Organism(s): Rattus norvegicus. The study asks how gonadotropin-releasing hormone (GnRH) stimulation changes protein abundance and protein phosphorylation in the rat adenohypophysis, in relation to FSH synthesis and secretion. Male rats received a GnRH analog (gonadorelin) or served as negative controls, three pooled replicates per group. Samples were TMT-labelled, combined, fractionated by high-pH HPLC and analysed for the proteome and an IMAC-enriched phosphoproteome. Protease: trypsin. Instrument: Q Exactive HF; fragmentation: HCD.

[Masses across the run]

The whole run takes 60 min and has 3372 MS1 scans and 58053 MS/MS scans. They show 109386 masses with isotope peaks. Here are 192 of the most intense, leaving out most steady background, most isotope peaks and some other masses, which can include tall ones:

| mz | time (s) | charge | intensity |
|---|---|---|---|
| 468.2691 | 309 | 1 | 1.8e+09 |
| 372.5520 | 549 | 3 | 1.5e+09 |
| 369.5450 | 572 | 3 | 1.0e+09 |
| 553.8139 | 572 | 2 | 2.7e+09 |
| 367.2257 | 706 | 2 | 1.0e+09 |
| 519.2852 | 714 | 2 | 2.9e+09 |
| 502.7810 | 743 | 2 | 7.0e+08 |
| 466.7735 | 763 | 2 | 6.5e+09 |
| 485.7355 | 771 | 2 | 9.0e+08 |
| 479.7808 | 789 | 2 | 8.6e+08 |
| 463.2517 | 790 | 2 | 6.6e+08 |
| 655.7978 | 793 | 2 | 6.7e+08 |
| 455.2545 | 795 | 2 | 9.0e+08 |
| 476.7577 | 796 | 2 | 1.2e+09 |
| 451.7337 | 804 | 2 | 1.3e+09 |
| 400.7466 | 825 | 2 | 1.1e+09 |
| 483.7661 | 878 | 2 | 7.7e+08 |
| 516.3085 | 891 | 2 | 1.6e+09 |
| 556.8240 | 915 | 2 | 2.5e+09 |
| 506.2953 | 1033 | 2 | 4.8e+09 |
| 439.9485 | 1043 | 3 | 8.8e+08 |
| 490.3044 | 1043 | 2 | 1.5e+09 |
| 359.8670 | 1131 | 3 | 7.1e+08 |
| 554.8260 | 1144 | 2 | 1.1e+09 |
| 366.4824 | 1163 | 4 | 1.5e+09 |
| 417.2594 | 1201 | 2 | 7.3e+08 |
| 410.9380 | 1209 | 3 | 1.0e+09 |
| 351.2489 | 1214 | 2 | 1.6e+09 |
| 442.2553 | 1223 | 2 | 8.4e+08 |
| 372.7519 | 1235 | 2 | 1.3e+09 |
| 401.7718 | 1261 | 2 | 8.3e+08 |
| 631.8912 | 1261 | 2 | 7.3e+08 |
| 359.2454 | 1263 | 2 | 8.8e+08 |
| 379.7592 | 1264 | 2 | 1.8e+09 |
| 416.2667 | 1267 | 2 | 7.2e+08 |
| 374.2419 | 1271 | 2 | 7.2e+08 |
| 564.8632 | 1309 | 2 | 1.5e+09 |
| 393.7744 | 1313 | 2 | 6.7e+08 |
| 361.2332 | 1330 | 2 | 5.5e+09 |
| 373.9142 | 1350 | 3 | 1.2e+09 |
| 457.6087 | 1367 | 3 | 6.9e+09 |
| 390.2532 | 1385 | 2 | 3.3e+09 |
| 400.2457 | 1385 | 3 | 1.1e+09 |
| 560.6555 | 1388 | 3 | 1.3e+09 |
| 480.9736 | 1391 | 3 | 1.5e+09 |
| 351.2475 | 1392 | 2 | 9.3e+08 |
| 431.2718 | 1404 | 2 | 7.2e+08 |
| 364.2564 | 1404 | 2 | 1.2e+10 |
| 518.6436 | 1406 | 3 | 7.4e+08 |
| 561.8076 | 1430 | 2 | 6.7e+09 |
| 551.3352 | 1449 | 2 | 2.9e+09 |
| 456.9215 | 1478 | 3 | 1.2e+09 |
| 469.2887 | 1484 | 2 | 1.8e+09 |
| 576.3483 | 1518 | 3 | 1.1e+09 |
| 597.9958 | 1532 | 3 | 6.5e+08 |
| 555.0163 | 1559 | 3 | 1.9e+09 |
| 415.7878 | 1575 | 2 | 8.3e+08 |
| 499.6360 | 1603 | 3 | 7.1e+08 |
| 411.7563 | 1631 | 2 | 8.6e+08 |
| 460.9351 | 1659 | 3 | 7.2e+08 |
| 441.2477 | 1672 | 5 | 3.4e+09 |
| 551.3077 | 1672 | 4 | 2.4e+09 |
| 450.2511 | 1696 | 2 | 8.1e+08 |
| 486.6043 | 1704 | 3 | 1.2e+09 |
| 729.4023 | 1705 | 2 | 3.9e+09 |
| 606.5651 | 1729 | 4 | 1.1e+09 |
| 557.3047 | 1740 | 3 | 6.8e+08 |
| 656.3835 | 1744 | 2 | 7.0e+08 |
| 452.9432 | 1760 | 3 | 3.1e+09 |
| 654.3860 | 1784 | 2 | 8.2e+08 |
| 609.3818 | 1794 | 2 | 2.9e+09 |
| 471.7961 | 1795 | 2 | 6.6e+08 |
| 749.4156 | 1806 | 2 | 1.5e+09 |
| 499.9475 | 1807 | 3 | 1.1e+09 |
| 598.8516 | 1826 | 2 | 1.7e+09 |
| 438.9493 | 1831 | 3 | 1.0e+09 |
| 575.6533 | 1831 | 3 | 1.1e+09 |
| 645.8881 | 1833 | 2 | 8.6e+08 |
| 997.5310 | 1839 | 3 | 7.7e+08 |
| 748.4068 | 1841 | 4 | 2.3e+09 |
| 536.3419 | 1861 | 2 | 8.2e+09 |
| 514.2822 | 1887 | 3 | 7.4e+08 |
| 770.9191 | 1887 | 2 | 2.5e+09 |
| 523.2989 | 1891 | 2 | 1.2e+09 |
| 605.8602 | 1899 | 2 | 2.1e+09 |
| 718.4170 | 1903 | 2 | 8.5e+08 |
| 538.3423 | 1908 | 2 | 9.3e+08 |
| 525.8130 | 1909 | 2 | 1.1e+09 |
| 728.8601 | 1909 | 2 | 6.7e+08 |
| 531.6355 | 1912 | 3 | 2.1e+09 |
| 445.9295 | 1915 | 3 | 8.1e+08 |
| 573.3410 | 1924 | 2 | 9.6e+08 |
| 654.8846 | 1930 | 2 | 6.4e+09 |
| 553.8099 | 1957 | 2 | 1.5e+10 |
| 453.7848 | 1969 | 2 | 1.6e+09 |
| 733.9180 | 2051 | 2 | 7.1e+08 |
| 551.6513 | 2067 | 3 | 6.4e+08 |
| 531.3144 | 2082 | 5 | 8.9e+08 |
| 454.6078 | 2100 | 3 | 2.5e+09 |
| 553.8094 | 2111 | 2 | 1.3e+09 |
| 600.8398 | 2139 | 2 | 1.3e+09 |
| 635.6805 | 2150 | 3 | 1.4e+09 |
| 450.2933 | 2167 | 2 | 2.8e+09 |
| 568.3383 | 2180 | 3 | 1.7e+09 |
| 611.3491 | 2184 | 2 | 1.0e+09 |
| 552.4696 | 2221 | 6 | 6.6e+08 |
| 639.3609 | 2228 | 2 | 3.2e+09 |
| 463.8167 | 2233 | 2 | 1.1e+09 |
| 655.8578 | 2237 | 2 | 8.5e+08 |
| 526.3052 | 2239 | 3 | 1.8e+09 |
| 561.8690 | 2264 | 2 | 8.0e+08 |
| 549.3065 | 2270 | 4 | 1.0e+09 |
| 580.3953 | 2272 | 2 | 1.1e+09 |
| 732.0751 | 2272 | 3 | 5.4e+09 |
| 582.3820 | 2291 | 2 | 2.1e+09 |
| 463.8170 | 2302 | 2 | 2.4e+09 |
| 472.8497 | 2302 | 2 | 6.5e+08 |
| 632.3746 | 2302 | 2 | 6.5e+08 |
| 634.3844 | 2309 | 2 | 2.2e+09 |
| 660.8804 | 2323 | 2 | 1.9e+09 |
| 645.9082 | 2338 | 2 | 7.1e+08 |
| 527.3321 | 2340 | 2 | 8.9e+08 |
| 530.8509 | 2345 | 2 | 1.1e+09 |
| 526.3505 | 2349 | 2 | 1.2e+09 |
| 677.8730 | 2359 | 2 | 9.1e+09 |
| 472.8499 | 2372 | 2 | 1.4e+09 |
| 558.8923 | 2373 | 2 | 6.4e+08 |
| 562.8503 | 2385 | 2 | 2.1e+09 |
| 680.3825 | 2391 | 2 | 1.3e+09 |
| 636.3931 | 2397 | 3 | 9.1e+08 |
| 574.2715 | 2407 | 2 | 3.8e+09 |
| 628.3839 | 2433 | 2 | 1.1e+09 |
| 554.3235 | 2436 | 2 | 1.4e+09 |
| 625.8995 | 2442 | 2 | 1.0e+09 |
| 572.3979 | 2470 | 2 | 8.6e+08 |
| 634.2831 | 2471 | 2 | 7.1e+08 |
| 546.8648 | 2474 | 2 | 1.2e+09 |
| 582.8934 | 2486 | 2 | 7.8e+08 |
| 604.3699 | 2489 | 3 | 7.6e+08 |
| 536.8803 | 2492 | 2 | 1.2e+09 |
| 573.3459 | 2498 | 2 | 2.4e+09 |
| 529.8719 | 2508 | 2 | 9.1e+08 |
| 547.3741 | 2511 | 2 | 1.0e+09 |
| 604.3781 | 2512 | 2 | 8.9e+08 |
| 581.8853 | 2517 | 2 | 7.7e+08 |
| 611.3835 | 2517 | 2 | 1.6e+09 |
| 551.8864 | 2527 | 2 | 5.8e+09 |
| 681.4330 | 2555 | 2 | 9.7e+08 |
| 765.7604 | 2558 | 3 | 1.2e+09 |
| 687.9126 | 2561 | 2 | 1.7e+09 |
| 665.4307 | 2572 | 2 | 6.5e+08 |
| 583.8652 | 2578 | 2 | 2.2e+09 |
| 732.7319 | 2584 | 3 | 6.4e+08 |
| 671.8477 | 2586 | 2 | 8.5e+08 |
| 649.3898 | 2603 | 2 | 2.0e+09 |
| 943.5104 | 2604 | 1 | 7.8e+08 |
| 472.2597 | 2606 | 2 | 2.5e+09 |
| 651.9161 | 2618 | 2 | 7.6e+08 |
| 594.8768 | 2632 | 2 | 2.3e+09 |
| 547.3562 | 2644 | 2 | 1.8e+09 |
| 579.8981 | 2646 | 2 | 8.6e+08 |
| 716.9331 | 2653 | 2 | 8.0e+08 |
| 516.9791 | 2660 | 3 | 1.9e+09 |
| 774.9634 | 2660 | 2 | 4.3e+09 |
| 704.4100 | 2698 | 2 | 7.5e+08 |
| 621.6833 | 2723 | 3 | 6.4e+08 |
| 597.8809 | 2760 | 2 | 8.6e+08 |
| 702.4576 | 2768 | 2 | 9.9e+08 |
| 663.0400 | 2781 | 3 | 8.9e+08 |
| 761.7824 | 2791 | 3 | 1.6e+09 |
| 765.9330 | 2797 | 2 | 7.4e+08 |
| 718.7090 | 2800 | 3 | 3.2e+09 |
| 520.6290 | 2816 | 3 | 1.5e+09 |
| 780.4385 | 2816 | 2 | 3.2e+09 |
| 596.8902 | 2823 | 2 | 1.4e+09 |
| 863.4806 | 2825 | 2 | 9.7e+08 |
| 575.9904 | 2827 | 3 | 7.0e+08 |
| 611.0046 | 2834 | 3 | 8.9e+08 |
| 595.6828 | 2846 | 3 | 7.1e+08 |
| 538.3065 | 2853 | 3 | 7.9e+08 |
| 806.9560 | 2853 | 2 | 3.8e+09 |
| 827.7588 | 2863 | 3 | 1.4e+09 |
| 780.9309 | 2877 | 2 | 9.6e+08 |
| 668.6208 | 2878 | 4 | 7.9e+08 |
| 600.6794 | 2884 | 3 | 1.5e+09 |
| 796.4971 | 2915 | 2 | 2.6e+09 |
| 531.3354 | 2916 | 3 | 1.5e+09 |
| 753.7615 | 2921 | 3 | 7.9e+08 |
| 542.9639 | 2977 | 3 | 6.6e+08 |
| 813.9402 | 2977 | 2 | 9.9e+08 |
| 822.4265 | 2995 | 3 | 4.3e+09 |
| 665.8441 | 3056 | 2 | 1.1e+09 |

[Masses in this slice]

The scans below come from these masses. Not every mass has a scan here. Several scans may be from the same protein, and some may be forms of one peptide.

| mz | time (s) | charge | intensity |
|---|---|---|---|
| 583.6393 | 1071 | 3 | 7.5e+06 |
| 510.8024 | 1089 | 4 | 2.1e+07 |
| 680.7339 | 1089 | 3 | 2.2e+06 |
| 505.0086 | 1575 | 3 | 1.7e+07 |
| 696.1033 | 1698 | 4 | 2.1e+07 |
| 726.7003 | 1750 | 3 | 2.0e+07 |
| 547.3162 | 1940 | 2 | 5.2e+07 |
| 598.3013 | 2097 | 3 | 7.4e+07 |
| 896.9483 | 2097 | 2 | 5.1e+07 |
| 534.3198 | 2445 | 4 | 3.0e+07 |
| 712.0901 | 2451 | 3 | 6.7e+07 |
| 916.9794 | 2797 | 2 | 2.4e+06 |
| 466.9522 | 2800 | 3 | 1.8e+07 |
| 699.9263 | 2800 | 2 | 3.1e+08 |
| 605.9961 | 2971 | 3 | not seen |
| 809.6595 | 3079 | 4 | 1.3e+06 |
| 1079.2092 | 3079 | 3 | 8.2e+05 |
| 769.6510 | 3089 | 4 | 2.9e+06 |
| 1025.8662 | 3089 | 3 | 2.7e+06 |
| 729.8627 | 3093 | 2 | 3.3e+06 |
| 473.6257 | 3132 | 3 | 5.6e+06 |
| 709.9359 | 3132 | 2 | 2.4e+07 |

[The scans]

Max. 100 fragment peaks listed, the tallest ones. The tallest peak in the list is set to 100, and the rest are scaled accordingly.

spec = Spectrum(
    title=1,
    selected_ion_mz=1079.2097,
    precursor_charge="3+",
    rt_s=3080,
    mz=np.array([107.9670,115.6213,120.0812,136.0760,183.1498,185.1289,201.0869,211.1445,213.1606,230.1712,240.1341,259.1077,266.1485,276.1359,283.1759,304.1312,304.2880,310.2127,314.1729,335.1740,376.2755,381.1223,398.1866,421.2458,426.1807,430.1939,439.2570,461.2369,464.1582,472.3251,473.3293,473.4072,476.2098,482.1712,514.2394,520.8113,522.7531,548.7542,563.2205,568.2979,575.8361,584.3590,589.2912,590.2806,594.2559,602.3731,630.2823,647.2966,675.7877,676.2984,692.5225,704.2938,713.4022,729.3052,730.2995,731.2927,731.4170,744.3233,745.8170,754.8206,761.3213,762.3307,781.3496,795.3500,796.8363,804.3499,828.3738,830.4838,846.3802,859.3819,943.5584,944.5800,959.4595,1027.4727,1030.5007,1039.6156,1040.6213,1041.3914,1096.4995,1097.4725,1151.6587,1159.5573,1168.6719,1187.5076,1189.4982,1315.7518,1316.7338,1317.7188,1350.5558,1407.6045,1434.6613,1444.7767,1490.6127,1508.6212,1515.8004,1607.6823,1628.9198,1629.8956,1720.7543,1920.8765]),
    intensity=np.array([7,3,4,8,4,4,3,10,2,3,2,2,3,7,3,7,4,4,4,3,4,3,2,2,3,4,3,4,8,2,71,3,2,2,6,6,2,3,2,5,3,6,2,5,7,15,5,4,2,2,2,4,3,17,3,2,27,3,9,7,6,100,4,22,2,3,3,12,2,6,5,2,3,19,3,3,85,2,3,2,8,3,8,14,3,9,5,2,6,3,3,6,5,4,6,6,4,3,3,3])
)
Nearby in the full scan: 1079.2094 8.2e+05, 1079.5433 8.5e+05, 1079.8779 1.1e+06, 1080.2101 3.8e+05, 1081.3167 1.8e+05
Potential peptides:
- [+229.1629]-C[+57.0215]AEGDPPAC[+57.0215]YGTVLAEFQPLVEEPK[+229.1629] - 0.99
Protein: Albumin (Alb, P02770)
Annotation:
120.08: F immonium
136.08: Y immonium
183.15: int. PL-CO
185.13: int. LA
201.09: int. AE
211.14: int. PL
213.16: int. VL
230.17: whole tag
266.15: int. PPA
276.14: int. FQ
310.21: int. PLV
314.17: int. LAE
376.28: y1
381.12: int. C[+57.0215]YG
426.18: int. PPAC[+57.0215]
439.26: int. PLVE
461.24: b2
473.33: y2
482.17: int. C[+57.0215]YGT
520.81: y7 2+
568.30: int. PLVEE
575.84: y8-H2O 2+
584.36: y3-H2O
590.28: b3
602.37: y3
647.30: b4
713.40: y4-H2O
731.42: y4
744.32: b5-H2O
762.33: b5
830.48: y5
859.38: b6
943.56: y6
1027.47: b8
1040.62: y7
1151.66: y8-NH3
1168.67: y8
1187.51: b9
1315.75: y9
1350.56: b10
1407.60: b11
1444.78: y10
1490.61: b12-H2O
1508.62: b12
1515.80: y11
1607.68: b13
1628.92: y12
1720.75: b14
1920.88: b16

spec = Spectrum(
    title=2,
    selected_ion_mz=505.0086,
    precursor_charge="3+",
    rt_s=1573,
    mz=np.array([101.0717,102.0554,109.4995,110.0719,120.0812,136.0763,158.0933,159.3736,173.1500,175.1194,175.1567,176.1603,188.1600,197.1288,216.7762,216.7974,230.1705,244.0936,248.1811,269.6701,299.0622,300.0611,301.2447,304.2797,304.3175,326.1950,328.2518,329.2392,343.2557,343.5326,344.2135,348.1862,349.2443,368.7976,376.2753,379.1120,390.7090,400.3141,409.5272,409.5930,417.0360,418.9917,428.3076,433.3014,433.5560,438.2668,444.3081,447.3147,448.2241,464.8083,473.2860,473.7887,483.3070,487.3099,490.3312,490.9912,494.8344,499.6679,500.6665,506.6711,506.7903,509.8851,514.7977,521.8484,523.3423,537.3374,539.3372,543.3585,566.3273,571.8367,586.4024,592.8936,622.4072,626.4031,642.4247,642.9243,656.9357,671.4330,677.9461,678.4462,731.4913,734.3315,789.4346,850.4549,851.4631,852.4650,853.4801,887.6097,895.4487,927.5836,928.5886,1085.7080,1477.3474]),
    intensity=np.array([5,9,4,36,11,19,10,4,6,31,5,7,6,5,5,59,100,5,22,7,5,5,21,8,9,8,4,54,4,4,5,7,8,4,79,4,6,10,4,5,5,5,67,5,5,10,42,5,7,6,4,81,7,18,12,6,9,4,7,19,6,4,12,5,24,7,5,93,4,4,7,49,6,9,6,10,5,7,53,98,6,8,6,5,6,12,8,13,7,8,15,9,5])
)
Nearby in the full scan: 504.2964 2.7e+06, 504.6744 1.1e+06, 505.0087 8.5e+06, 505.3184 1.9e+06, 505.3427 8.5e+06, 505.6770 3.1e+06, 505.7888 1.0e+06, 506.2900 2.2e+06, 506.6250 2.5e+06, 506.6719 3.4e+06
Potential peptides:
- [+229.1629]-VVPTPGK[+229.1629]K[+229.1629] - 0.99
Protein: Nucleolin (Ncl, P13383)
Annotation:
230.17: whole tag
301.24: a1
329.24: b1
376.28: y1
400.31: a2
428.31: b2
444.31: y4 2+
494.83: y5 2+
543.36: y6 2+
592.89: y7 2+
626.40: b4
887.61: y4
1085.71: y6

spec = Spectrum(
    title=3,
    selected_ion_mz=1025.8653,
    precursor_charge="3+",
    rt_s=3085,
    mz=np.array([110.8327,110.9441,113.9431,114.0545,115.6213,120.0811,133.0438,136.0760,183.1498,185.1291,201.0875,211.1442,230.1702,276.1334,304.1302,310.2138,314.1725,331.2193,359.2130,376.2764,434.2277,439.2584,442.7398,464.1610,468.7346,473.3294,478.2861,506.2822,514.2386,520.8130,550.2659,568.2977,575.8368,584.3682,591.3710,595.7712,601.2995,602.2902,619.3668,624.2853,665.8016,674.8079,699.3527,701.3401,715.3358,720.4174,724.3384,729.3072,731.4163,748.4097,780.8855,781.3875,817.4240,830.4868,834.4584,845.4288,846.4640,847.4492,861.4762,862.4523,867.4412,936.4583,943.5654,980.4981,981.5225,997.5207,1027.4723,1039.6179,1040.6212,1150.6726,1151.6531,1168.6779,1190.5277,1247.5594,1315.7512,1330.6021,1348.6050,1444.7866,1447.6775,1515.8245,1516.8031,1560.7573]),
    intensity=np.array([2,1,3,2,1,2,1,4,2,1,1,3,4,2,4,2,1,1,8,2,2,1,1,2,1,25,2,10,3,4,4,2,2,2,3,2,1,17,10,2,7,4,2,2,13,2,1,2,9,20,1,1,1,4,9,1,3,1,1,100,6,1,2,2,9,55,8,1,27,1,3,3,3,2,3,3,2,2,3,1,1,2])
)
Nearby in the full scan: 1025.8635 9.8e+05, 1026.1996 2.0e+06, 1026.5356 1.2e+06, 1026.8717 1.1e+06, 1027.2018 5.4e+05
Against scan 1, the neutral mass is about 160.03 Da lighter. Recurring here: that scan's y5, y6, y7, y7 2+, y8, y9, y10 and y11. Moved by the same mass: that scan's b6 to 699.35 (b5 here), b8 to 867.44 (b7 here), b9 to 1027.47 (b8 here), b10 to 1190.53 (b9 here), b11 to 1247.56 (b10 here).
Potential peptides:
- [+229.1629]-AEGDPPAC[+57.0215]YGTVLAEFQPLVEEPK[+229.1629] - 0.99
Protein: Albumin (Alb, P02770)
Annotation:
120.08: F immonium
133.04: C(cam) immonium
136.08: Y immonium
230.17: whole tag
310.21: int. PLV
314.17: int. LAE
376.28: y1
439.26: int. PLVE
473.33: y2
520.81: y7 2+
568.30: int. PLVEE
575.84: y8-H2O 2+
699.35: b5
731.42: y4
830.49: y5
867.44: b7
943.57: y6
1027.47: b8
1040.62: y7
1150.67: y8-H2O
1151.65: y8-NH3
1168.68: y8
1190.53: b9
1247.56: b10
1315.75: y9
1330.60: b11-H2O
1348.61: b11
1444.79: y10
1447.68: b12
1515.82: y11
1560.76: b13

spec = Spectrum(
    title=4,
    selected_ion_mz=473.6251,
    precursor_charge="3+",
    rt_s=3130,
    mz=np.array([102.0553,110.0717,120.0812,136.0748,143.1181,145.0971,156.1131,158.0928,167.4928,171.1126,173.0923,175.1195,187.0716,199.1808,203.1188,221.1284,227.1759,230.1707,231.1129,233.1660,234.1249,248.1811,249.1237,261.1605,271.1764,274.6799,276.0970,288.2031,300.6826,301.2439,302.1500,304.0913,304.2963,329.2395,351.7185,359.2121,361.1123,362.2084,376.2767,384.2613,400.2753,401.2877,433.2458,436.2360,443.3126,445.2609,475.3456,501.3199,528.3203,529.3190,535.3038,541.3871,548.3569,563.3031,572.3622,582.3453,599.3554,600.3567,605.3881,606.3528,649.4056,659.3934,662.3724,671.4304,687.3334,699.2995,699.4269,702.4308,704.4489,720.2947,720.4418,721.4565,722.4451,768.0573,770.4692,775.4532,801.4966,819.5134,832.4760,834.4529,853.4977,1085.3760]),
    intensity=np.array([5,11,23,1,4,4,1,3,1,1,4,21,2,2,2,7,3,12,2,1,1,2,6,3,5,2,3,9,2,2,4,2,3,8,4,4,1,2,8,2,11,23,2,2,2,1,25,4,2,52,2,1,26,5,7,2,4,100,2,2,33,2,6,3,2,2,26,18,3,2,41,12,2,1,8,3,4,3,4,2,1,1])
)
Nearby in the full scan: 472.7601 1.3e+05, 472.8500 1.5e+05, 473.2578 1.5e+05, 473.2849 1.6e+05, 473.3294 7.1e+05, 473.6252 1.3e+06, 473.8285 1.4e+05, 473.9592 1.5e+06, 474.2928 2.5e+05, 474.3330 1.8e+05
Potential peptides:
- [+229.1629]-VAEAVATFLIR - 0.99
Protein: Protein phosphatase methylesterase 1 (Ppme1, Q4FZT2)
Annotation:
102.06: E immonium
120.08: F immonium
143.12: int. AV-CO
145.10: int. AT-CO
158.09: y1-NH3
171.11: int. AV
173.09: int. AT
175.12: y1
199.18: int. LI-CO
221.13: int. TF-CO
227.18: int. LI
230.17: whole tag
231.11: int. TF-H2O
233.17: int. FL-CO
249.12: int. TF
261.16: int. FL
271.18: y2-NH3
274.68: y4 2+
288.20: y2
301.24: a1
329.24: b1
351.72: y6-H2O 2+
362.21: int. TFL
384.26: y3-NH3
400.28: b2
401.29: y3
433.25: int. ATFL
501.32: a3
529.32: b3
548.36: y4
572.36: a4
582.35: b4-H2O
600.36: b4
649.41: y5
671.43: a5
699.43: b5
702.43: y6-H2O
720.44: y6
770.47: b6
801.50: y7-H2O
819.51: y7
853.50: b7-H2O

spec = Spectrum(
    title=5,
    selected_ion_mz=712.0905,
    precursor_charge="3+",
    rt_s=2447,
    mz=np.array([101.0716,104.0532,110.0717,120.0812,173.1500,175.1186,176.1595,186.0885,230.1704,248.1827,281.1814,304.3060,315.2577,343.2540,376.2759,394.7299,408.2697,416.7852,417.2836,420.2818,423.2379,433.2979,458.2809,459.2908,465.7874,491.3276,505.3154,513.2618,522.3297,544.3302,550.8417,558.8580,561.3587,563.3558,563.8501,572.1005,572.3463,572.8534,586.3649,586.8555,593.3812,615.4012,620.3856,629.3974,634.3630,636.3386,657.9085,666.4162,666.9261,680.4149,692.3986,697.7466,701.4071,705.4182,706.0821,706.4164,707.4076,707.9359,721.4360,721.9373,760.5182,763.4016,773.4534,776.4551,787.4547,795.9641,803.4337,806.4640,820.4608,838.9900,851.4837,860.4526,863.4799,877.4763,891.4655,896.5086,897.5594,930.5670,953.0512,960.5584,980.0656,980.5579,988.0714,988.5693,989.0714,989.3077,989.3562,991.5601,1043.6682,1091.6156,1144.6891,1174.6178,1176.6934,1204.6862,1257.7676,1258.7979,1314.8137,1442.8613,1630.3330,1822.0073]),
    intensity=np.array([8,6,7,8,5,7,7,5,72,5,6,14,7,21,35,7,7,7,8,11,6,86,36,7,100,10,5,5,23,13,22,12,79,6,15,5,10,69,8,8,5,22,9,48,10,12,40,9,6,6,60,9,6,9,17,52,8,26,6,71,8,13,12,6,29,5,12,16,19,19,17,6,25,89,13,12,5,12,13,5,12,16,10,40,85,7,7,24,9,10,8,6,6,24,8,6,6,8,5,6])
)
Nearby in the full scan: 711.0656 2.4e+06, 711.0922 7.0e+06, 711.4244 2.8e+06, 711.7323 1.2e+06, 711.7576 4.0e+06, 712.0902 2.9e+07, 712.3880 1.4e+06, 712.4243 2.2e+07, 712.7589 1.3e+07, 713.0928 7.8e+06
Potential peptides:
- [+229.1629]-LDK[+229.1629]DLTIGQMQGK[+229.1629] - 0.99
Protein: Protein phosphatase methylesterase 1 (Ppme1, Q4FZT2)
Annotation:
101.07: Q immonium
104.05: M immonium
186.09: int. GQ
230.17: whole tag
281.18: y3 2+
315.26: a1
343.25: b1
376.28: y1
408.27: b3 2+
433.30: y2
458.28: b2
465.79: b4 2+
522.33: b5 2+
544.33: y3-NH3
561.36: y3
563.85: b6-H2O 2+
572.85: b6 2+
620.39: b7-H2O 2+
629.40: b7 2+
657.91: b8 2+
692.40: y4
701.41: int. DK[+229.1629]DL
706.08: precursor-H2O 3+
706.42: precursor-NH3 3+
721.94: b9 2+
787.45: b10 2+
803.43: y5-NH3
820.46: y5
838.99: y11 2+
851.48: b11 2+
860.45: y6-NH3
877.48: y6
896.51: y12 2+
930.57: b4
1091.62: y8
1144.69: b6
1204.69: y9
1257.77: b7
1314.81: b8
1442.86: b9

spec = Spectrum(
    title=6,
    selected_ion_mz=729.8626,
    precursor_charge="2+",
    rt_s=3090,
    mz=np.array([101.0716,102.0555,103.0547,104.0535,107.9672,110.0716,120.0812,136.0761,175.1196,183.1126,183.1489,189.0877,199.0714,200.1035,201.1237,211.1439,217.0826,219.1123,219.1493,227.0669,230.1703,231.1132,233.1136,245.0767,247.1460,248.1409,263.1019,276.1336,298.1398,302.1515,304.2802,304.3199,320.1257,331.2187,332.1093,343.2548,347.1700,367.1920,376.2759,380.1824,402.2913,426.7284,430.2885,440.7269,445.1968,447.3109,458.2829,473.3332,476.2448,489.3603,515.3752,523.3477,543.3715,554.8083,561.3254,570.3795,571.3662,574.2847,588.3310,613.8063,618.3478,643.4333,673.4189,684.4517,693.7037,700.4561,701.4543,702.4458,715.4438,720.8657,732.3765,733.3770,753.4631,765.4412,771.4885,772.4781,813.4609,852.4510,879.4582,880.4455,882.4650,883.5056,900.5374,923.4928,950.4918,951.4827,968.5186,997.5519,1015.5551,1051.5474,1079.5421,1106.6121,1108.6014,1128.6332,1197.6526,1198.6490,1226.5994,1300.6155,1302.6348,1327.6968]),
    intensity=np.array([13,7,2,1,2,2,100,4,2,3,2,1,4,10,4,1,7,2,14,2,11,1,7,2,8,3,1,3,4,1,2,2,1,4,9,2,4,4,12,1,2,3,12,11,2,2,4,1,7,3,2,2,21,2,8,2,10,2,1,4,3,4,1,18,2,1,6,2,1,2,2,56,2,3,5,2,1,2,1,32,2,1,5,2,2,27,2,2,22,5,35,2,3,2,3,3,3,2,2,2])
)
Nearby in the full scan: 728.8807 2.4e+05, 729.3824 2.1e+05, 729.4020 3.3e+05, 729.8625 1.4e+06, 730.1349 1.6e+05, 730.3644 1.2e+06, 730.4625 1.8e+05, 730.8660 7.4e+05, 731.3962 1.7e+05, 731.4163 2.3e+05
Potential peptides:
- [+229.1629]-TVMGDFAQFVD - 0.99
Protein: Albumin (Alb, P02770)
Annotation:
101.07: Q immonium
104.05: M immonium
120.08: F immonium
200.10: int. AQ
219.11: int. FA
219.15: int. FV-CO
230.17: whole tag
233.11: y2
247.15: int. FV
248.14: int. QF-CO
263.10: int. DF
276.13: int. QF
320.13: int. GDF
331.22: b1
347.17: int. FAQ
380.18: y3
402.29: a2
430.29: b2
561.33: b3
618.35: b4
733.38: b5
852.45: a6
880.45: b6
923.49: a7
951.48: b7
1051.55: a8
1079.54: b8
1226.60: b9

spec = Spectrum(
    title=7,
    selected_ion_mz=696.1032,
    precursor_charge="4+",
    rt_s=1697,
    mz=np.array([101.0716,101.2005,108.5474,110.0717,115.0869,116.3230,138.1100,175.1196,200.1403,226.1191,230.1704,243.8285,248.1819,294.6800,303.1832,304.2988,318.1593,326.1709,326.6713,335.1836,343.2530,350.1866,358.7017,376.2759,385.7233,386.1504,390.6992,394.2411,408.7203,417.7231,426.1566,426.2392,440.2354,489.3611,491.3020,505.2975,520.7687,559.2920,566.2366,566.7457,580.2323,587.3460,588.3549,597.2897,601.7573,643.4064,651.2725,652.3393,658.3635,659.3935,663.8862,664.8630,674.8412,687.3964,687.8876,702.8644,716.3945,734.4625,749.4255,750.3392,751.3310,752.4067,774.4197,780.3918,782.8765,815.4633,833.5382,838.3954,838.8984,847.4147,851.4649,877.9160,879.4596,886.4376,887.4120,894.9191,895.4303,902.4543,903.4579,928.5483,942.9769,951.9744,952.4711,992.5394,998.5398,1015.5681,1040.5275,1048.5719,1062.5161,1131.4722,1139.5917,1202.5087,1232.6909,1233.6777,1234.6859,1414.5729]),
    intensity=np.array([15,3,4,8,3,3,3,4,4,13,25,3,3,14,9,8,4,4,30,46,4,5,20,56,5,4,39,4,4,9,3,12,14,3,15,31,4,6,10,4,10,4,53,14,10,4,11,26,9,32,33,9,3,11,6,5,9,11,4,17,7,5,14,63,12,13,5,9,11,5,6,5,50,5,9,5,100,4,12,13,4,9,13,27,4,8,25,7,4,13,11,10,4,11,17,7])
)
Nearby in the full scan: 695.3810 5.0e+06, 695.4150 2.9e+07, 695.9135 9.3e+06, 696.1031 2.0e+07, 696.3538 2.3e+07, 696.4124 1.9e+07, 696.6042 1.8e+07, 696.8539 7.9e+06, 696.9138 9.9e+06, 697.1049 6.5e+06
Potential peptides:
- [+229.1629]-FQM[+15.9949]QVLPQC[+57.0215]GHAVHEDAPDK[+229.1629] - 0.99
Protein: Protein phosphatase methylesterase 1 (Ppme1, Q4FZT2)
Annotation:
101.07: Q immonium
110.07: H immonium
226.12: int. PQ
230.17: whole tag
294.68: y3 2+
376.28: y1
386.15: int. PQC[+57.0215]
426.16: int. C[+57.0215]GHA
491.30: y2
505.30: b2
520.77: y7 2+
580.23: int. PQC[+57.0215]GH
588.35: y3
597.29: y14 3+
652.34: b3
659.39: y4
702.86: y11 2+
716.39: b4-CH4SO
774.42: y5
780.39: b4
782.88: y12 2+
815.46: b5-CH4SO
838.40: y13-NH3 2+
838.90: y13-NH3 2+ M+1
851.46: a5
879.46: b5
886.44: y6-NH3
895.43: y14 2+
903.46: y6
928.55: b6-CH4SO
942.98: y15-H2O 2+
951.97: y15 2+
952.47: y15 2+ M+1
992.54: b6
1040.53: y7
1139.59: y8

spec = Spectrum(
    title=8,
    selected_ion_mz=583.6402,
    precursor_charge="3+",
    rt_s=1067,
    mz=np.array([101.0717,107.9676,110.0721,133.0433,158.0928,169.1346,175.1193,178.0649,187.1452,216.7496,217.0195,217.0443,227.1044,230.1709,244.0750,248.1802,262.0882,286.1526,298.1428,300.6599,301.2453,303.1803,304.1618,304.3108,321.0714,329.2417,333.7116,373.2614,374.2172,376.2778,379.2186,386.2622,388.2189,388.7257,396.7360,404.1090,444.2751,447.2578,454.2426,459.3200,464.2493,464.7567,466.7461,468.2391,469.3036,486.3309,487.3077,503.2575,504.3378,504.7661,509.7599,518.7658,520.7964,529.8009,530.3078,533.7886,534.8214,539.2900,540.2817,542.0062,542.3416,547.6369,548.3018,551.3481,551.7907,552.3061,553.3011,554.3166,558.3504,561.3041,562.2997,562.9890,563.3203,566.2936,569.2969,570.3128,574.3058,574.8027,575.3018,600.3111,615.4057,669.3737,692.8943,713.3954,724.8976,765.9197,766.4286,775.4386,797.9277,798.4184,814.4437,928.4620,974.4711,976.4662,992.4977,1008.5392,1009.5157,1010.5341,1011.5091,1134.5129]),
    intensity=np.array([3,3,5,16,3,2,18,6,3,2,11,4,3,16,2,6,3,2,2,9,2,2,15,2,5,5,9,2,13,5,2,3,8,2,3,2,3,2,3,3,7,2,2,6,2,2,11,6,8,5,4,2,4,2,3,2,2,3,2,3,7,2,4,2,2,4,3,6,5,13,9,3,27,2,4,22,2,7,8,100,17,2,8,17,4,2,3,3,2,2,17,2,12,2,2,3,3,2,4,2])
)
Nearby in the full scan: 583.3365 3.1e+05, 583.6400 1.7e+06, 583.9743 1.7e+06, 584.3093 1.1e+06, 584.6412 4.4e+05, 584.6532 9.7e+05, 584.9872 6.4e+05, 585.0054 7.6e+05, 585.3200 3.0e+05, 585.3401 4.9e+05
Potential peptides:
- VGTK[+229.1629]C[+57.0215]C[+57.0215]TLPEAQR - 0.99
Protein: Albumin (Alb, P02770)
Annotation:
101.07: Q immonium
133.04: C(cam) immonium
158.09: y1-NH3
175.12: y1
227.10: int. PE
230.17: whole tag
244.08: int. C[+57.0215]T-H2O
262.09: int. C[+57.0215]T
286.15: y2-NH3
298.14: int. PEA
300.66: y5 2+
303.18: y2
321.07: int. C[+57.0215]C[+57.0215]
374.22: y3
379.22: b5-H2O 2+
388.22: b5 2+
468.24: b6 2+
503.26: y4
509.76: b7-H2O 2+
518.77: b7 2+
566.29: b8-H2O 2+
575.30: b8 2+
600.31: y5
615.41: b4
713.40: y6
775.44: b5
814.44: y7
974.47: y8
1134.51: y9

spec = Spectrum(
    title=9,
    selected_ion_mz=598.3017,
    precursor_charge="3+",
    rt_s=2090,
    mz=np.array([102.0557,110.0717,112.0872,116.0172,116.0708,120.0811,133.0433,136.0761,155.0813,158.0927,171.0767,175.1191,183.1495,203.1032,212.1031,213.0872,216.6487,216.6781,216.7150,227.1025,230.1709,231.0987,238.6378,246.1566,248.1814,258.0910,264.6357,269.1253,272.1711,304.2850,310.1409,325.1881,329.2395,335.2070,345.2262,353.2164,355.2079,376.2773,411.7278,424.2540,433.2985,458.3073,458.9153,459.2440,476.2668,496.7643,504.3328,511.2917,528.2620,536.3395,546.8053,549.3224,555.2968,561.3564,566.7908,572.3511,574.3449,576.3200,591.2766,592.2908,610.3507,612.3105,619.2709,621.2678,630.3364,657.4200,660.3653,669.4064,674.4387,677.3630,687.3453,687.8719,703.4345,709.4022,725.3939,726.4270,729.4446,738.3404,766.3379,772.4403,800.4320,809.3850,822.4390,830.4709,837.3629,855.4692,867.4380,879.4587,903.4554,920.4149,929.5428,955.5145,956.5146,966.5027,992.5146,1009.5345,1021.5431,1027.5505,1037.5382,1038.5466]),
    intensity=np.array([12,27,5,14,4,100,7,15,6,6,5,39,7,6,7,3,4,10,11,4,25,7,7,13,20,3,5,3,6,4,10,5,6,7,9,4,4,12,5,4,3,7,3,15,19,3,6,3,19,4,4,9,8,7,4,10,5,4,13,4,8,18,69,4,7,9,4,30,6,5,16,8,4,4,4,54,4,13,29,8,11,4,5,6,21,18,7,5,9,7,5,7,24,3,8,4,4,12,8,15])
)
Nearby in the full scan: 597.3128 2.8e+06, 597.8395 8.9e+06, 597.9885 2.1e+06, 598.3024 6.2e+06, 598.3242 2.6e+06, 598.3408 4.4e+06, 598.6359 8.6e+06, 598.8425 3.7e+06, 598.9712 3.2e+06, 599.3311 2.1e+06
Potential peptides:
- [+229.1629]-DNC[+57.0215]FATEGPNLVAR - 0.99
Protein: Albumin (Alb, P02770)
Annotation:
102.06: E immonium
112.09: R-NH3 immonium
120.08: F immonium
133.04: C(cam) immonium
155.08: int. GP
158.09: y1-NH3
175.12: y1
203.10: int. TE-CO
212.10: int. PN
213.09: int. TE-H2O
230.17: whole tag
231.10: int. TE
246.16: y2
269.13: int. GPN
325.19: int. PNL
335.21: y6 2+
345.23: y3
355.21: y7-NH3 2+
424.25: int. PNLV
458.31: y4
459.24: b2
572.35: y5
591.28: a3
592.29: precursor-H2O 3+
619.27: b3
669.41: y6
709.40: y7-NH3
726.43: y7
738.34: a4
766.34: b4
855.47: y8
920.41: b6-H2O
956.51: y9
1009.53: y10-H2O
1027.55: y10

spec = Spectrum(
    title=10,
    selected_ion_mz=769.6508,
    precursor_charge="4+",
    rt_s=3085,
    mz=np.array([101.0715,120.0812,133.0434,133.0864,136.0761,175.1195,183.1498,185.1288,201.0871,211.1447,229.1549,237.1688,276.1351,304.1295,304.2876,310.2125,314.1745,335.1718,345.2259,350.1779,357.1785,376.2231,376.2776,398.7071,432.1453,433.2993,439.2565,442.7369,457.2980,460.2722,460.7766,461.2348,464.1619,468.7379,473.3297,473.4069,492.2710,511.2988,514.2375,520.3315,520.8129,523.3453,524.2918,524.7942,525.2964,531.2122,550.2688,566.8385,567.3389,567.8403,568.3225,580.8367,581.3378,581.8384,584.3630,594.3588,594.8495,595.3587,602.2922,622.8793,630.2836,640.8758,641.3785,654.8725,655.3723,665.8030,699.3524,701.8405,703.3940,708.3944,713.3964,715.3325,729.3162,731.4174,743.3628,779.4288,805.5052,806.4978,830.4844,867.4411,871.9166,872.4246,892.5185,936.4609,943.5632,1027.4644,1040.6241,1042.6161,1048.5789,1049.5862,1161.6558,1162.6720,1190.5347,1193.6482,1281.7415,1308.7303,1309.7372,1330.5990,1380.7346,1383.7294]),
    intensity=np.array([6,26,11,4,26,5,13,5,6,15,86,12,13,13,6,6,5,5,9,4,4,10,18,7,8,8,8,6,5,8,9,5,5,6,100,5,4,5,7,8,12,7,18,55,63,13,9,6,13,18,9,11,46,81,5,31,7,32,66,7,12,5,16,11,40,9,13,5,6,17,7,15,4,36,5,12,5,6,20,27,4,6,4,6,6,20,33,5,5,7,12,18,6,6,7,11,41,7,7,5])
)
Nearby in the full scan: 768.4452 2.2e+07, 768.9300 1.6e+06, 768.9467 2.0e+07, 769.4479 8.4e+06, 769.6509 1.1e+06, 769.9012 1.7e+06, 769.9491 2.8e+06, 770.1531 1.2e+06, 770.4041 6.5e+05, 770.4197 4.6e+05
The same neutral mass as scan 3, at another charge and at about the same time. Shared peaks include scan 3's b9, y1, y2, y4, y5, y6, y7 and y7 2+.
Potential peptides:
- [+229.1629]-AEGDPPAC[+57.0215]YGTVLAEFQPLVEEPK[+229.1629] - 0.90
Protein: Albumin (Alb, P02770)
Annotation:
101.07: Q immonium
120.08: F immonium
133.04: C(cam) immonium
136.08: Y immonium
237.17: y2 2+
310.21: int. PLV
314.17: int. LAE
376.28: y1
439.26: int. PLVE
473.33: y2
520.81: y7 2+
584.36: y3-H2O
602.29: b4
699.35: b5
713.40: y4-H2O
731.42: y4
830.48: y5
867.44: b7
943.56: y6
1027.46: b8
1040.62: y7
1190.53: b9
1330.60: b11-H2O

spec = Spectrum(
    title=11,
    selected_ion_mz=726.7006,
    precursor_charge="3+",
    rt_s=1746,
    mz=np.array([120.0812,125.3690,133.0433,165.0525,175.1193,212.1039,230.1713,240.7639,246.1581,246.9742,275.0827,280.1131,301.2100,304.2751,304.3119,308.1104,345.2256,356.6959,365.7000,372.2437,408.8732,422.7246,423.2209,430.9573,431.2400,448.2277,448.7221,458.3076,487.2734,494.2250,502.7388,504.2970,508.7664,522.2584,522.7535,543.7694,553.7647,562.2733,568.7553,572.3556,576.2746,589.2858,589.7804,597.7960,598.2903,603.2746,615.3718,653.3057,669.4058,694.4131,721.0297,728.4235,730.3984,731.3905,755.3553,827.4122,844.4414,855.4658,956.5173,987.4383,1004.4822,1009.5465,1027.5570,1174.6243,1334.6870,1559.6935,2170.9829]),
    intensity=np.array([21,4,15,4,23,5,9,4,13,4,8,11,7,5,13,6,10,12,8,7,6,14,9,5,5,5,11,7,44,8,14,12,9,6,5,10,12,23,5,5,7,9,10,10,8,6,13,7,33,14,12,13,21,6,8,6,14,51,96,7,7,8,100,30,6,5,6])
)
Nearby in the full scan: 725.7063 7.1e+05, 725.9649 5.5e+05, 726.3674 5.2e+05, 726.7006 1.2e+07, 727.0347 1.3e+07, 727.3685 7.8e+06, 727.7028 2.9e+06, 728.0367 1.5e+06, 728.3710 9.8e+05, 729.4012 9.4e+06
Against scan 9, this peptide measures about 385.20 Da heavier. The peaks in common include that scan's y2, y3, y4, y5, y6, y8, y9 and y10. Moved by the same mass: that scan's b2 to 844.44 (b6 here), b3 to 1004.48 (b7 here).
Potential peptides:
- AADK[+229.1629]DNC[+57.0215]FATEGPNLVAR - 0.99
Protein: Albumin (Alb, P02770)
Annotation:
120.08: F immonium
133.04: C(cam) immonium
175.12: y1
212.10: int. PN
230.17: whole tag
246.16: y2
275.08: int. NC[+57.0215]
345.23: y3
356.70: b5-H2O 2+
365.70: b5 2+
422.72: b6 2+
458.31: y4
494.23: b7-NH3 2+
502.74: b7 2+
572.36: y5
576.27: b8 2+
603.27: b9-NH3 2+
615.37: b4
653.31: b10-H2O 2+
669.41: y6
721.03: precursor-NH3 3+
730.40: b5
755.36: b12 2+
827.41: b6-NH3
844.44: b6
855.47: y8
956.52: y9
987.44: b7-NH3
1004.48: b7
1009.55: y10-H2O
1027.56: y10
1174.62: y11

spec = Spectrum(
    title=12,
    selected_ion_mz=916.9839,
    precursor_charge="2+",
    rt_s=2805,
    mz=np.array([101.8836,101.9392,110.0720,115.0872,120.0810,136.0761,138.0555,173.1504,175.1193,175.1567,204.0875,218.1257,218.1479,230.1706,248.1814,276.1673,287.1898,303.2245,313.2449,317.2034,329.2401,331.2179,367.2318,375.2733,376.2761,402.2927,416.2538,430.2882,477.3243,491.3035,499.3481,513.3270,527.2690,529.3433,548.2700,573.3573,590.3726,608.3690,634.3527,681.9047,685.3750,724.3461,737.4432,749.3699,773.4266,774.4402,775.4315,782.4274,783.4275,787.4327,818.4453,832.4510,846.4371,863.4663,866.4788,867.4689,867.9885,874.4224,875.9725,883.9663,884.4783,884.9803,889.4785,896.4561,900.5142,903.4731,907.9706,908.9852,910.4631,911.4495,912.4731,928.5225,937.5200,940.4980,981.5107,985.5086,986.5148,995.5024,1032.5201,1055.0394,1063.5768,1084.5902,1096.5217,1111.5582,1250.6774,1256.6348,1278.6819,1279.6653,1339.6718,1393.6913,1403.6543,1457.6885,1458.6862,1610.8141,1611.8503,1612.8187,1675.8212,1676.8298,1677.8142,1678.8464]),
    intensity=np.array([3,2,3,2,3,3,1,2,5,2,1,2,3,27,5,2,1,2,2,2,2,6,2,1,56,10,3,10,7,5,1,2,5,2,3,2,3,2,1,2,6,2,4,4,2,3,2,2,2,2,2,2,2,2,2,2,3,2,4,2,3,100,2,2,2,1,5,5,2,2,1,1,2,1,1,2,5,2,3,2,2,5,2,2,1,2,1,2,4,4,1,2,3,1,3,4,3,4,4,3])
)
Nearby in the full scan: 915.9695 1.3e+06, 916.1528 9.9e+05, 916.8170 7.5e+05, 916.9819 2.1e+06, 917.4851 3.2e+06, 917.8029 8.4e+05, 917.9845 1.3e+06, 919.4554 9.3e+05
Potential peptides:
- [+229.1629]-TVM[+15.9949]GDFAQ[+0.9840]FVDK[+229.1629] - 0.99
Protein: Albumin (Alb, P02770)
Annotation:
120.08: F immonium
230.17: whole tag
303.22: a1
331.22: b1
376.28: y1
402.29: a2
430.29: b2
491.30: y2
513.33: b3-CH4SO
590.37: y3
634.35: b4
685.38: b5-CH4SO
737.44: y4
749.37: b5
866.48: y5
884.98: precursor-CH4SO 2+
903.47: b7-CH4SO
907.97: precursor-H2O 2+
937.52: y6
1032.52: b8-CH4SO
1084.59: y7
1096.52: b8
1256.63: y9
1339.67: y10-CH4SO
1393.69: b11-CH4SO
1403.65: y10
1457.69: b11
1458.69: b11 M+1

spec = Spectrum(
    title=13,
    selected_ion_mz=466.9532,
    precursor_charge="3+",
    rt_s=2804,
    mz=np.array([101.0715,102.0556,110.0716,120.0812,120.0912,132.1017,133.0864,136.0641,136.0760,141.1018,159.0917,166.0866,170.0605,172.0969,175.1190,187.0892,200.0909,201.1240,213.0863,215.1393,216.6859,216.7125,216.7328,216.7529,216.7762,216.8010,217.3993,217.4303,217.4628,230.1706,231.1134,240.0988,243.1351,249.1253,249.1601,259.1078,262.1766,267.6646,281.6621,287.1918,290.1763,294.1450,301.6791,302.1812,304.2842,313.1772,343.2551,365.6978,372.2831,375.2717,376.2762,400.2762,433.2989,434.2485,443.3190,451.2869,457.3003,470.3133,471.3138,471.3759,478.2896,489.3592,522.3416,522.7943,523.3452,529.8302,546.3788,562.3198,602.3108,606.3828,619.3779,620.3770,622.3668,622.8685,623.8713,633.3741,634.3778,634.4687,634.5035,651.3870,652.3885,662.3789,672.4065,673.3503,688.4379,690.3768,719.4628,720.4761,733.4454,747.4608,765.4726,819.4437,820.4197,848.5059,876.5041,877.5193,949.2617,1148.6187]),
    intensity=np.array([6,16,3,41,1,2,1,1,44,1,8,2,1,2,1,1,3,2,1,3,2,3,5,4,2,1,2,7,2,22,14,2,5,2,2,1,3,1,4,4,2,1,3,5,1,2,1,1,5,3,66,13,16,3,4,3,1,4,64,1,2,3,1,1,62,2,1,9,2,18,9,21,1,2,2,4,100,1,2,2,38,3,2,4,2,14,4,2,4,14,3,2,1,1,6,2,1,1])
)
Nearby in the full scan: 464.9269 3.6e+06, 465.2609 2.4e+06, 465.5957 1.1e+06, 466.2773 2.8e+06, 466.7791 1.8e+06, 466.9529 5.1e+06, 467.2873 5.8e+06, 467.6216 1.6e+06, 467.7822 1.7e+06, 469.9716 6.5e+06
Potential peptides:
- [+229.1629]-GIAYIEFK[+229.1629] - 0.99
Protein: Nucleolin (Ncl, P13383)
Annotation:
102.06: E immonium
120.08: F immonium
136.08: Y immonium
215.14: int. IE-CO
230.17: whole tag
243.14: int. IE
262.18: y2 2+
287.19: b1
372.28: a2
376.28: y1
400.28: b2
443.32: a3
471.31: b3
523.35: y2
606.38: a4
634.38: b4
652.39: y3
719.46: a5
747.46: b5
765.47: y4
848.51: a6
876.50: b6

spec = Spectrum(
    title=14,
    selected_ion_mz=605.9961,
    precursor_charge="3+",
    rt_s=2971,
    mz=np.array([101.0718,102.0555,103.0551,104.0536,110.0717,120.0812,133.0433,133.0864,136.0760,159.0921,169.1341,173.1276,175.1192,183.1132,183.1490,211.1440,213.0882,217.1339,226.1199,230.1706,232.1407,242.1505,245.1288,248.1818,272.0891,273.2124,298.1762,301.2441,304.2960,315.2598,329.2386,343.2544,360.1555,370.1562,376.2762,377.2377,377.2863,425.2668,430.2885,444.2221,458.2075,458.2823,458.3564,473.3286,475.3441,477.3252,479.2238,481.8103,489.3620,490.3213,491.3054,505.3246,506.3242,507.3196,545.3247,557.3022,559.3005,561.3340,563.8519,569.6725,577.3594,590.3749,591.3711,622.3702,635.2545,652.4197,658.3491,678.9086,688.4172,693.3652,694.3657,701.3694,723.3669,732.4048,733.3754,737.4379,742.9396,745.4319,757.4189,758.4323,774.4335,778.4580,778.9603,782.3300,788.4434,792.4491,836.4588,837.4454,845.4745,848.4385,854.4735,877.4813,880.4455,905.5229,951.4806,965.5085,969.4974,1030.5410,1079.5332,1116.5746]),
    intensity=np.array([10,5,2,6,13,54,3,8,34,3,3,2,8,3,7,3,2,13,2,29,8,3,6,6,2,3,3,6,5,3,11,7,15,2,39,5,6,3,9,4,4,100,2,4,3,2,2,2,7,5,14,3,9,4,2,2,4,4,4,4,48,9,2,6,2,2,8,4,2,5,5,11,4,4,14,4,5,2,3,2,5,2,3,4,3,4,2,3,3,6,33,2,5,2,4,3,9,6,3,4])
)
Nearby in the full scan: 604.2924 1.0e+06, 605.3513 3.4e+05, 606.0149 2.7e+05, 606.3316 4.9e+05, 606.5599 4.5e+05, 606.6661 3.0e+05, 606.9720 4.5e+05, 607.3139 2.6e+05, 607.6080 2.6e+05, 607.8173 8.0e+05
Against scan 6, this peptide measures about 357.26 Da heavier. Shared peaks include that scan's b2, b3, b5, b6, b7 and b8. Shifted by that mass: that scan's y2 to 590.37 (y3 here), y3 to 737.44 (y4 here).
Potential peptides:
- [+229.1629]-TVMGDFAQFVDK[+229.1629] - 0.98
Protein: Albumin (Alb, P02770)
Annotation:
101.07: Q immonium
104.05: M immonium
120.08: F immonium
230.17: whole tag
376.28: y1
430.29: b2
491.31: y2
561.33: b3
590.37: y3
733.38: b5
737.44: y4
880.45: b6
951.48: b7
1079.53: b8

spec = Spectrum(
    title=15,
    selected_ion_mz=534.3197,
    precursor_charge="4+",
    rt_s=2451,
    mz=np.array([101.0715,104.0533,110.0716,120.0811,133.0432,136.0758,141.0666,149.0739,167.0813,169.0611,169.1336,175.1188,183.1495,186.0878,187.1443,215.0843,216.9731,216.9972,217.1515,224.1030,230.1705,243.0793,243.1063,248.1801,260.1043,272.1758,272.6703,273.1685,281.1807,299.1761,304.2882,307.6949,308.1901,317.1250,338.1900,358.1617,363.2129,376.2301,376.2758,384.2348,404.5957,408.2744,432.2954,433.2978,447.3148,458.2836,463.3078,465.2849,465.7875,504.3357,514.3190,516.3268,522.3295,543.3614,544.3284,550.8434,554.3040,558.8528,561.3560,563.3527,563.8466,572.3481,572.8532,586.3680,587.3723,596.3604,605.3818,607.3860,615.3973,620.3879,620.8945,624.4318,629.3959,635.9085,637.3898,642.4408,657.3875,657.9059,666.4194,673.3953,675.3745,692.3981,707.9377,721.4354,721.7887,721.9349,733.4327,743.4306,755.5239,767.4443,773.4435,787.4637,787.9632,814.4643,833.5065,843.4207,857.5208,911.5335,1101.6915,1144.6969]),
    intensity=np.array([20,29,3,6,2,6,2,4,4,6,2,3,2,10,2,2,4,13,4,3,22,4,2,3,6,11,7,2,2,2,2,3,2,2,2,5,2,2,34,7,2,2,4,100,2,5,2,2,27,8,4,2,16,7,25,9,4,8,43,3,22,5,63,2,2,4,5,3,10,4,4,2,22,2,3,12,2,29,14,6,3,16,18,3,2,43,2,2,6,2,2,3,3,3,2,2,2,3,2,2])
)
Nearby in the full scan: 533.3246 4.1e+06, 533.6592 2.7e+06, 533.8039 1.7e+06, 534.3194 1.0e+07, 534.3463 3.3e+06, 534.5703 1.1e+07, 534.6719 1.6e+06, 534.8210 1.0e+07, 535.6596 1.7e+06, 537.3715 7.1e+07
Same neutral mass as scan 5, at another charge and at about the same time. Shared peaks include scan 5's b7 2+, b8 2+, b9 2+, y1, y2, y3, y3 2+ and y4.
Potential peptides:
- [+229.1629]-LDK[+229.1629]DLTIGQMQGK[+229.1629] - 0.99
Protein: Protein phosphatase methylesterase 1 (Ppme1, Q4FZT2)
Annotation:
101.07: Q immonium
104.05: M immonium
186.09: int. GQ
217.15: y2 2+
230.17: whole tag
260.10: int. QM
272.67: y3-NH3 2+
281.18: y3 2+
338.19: y4-NH3 2+
376.28: y1
408.27: b3 2+
433.30: y2
458.28: b2
465.79: b4 2+
522.33: b5 2+
544.33: y3-NH3
561.36: y3
563.85: b6-H2O 2+
572.85: b6 2+
620.39: b7-H2O 2+
620.89: b7-H2O 2+ M+1
629.40: b7 2+
657.91: b8 2+
675.37: y4-NH3
692.40: y4
721.93: b9 2+
1144.70: b6

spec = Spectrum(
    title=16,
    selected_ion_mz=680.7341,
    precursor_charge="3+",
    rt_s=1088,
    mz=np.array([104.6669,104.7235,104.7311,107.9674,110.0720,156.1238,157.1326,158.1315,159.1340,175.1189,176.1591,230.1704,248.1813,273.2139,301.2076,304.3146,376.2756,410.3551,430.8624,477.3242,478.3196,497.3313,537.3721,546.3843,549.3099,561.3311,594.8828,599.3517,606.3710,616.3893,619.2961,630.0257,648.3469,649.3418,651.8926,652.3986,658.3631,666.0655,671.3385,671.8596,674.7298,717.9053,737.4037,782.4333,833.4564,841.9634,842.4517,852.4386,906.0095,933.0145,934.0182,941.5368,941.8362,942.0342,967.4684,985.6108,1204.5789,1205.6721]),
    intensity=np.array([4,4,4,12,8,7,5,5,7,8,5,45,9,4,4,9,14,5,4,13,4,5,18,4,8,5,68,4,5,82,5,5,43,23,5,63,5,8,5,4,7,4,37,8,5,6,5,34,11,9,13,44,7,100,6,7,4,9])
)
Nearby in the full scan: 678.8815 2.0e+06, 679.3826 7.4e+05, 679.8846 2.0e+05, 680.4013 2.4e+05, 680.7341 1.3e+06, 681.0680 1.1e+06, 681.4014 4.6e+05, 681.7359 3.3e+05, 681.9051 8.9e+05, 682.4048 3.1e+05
Potential peptides:
- [+229.1629]-K[+229.1629]K[+229.1629]EDDMETK[+229.1629] - 0.99
Protein: Protein phosphatase methylesterase 1 (Ppme1, Q4FZT2)
Annotation:
230.17: whole tag
376.28: y1
477.32: y2
537.37: b3 2+
594.88: b4 2+
606.37: y3
652.40: b5 2+
674.73: precursor-H2O 3+
717.91: b6 2+
737.40: y4
782.43: b7 2+
852.44: y5
967.47: y6

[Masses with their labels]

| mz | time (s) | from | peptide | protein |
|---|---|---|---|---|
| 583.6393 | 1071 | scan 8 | VGTK[+229.1629]C[+57.0215]C[+57.0215]TLPEAQR | Alb |
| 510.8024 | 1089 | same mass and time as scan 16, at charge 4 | [+229.1629]-K[+229.1629]K[+229.1629]EDDMETK[+229.1629] | Ppme1 |
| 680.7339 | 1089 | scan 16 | [+229.1629]-K[+229.1629]K[+229.1629]EDDMETK[+229.1629] | Ppme1 |
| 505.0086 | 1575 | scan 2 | [+229.1629]-VVPTPGK[+229.1629]K[+229.1629] | Ncl |
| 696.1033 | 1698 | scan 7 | [+229.1629]-FQM[+15.9949]QVLPQC[+57.0215]GHAVHEDAPDK[+229.1629] | Ppme1 |
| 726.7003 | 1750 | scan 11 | AADK[+229.1629]DNC[+57.0215]FATEGPNLVAR | Alb |
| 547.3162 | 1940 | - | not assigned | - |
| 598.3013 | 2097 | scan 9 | [+229.1629]-DNC[+57.0215]FATEGPNLVAR | Alb |
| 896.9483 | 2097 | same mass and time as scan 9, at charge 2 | [+229.1629]-DNC[+57.0215]FATEGPNLVAR | Alb |
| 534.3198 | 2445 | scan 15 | [+229.1629]-LDK[+229.1629]DLTIGQMQGK[+229.1629] | Ppme1 |
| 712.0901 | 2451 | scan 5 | [+229.1629]-LDK[+229.1629]DLTIGQMQGK[+229.1629] | Ppme1 |
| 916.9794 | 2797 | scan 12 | [+229.1629]-TVM[+15.9949]GDFAQ[+0.9840]FVDK[+229.1629] | Alb |
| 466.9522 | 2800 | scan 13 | [+229.1629]-GIAYIEFK[+229.1629] | Ncl |
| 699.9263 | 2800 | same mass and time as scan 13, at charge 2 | [+229.1629]-GIAYIEFK[+229.1629] | Ncl |
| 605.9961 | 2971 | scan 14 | [+229.1629]-TVMGDFAQFVDK[+229.1629] | Alb |
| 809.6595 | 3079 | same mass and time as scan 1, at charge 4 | [+229.1629]-C[+57.0215]AEGDPPAC[+57.0215]YGTVLAEFQPLVEEPK[+229.1629] | Alb |
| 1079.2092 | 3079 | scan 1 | [+229.1629]-C[+57.0215]AEGDPPAC[+57.0215]YGTVLAEFQPLVEEPK[+229.1629] | Alb |
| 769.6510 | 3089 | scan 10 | [+229.1629]-AEGDPPAC[+57.0215]YGTVLAEFQPLVEEPK[+229.1629] | Alb |
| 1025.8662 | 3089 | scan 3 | [+229.1629]-AEGDPPAC[+57.0215]YGTVLAEFQPLVEEPK[+229.1629] | Alb |
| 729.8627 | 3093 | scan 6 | [+229.1629]-TVMGDFAQFVD | Alb |
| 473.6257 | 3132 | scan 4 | [+229.1629]-VAEAVATFLIR | Ppme1 |
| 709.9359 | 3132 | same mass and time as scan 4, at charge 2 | [+229.1629]-VAEAVATFLIR | Ppme1 |

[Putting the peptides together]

- Scans 1, 3, 6, 8, 9, 10, 11, 12 and 14: 7 peptides of Albumin (Alb, P02770). These scans cover residues 385-409, 457-469, 570-581 and 585-602 of its 608 residues.
- Scans 2 and 13: 2 peptides of Nucleolin (Ncl, P13383). These scans cover residues 103-110 and 434-441 of its 713 residues.
- Scans 4, 5, 7, 15 and 16: 4 peptides of Protein phosphatase methylesterase 1 (Ppme1, Q4FZT2). These scans cover residues 272-280 and 326-369 of its 386 residues.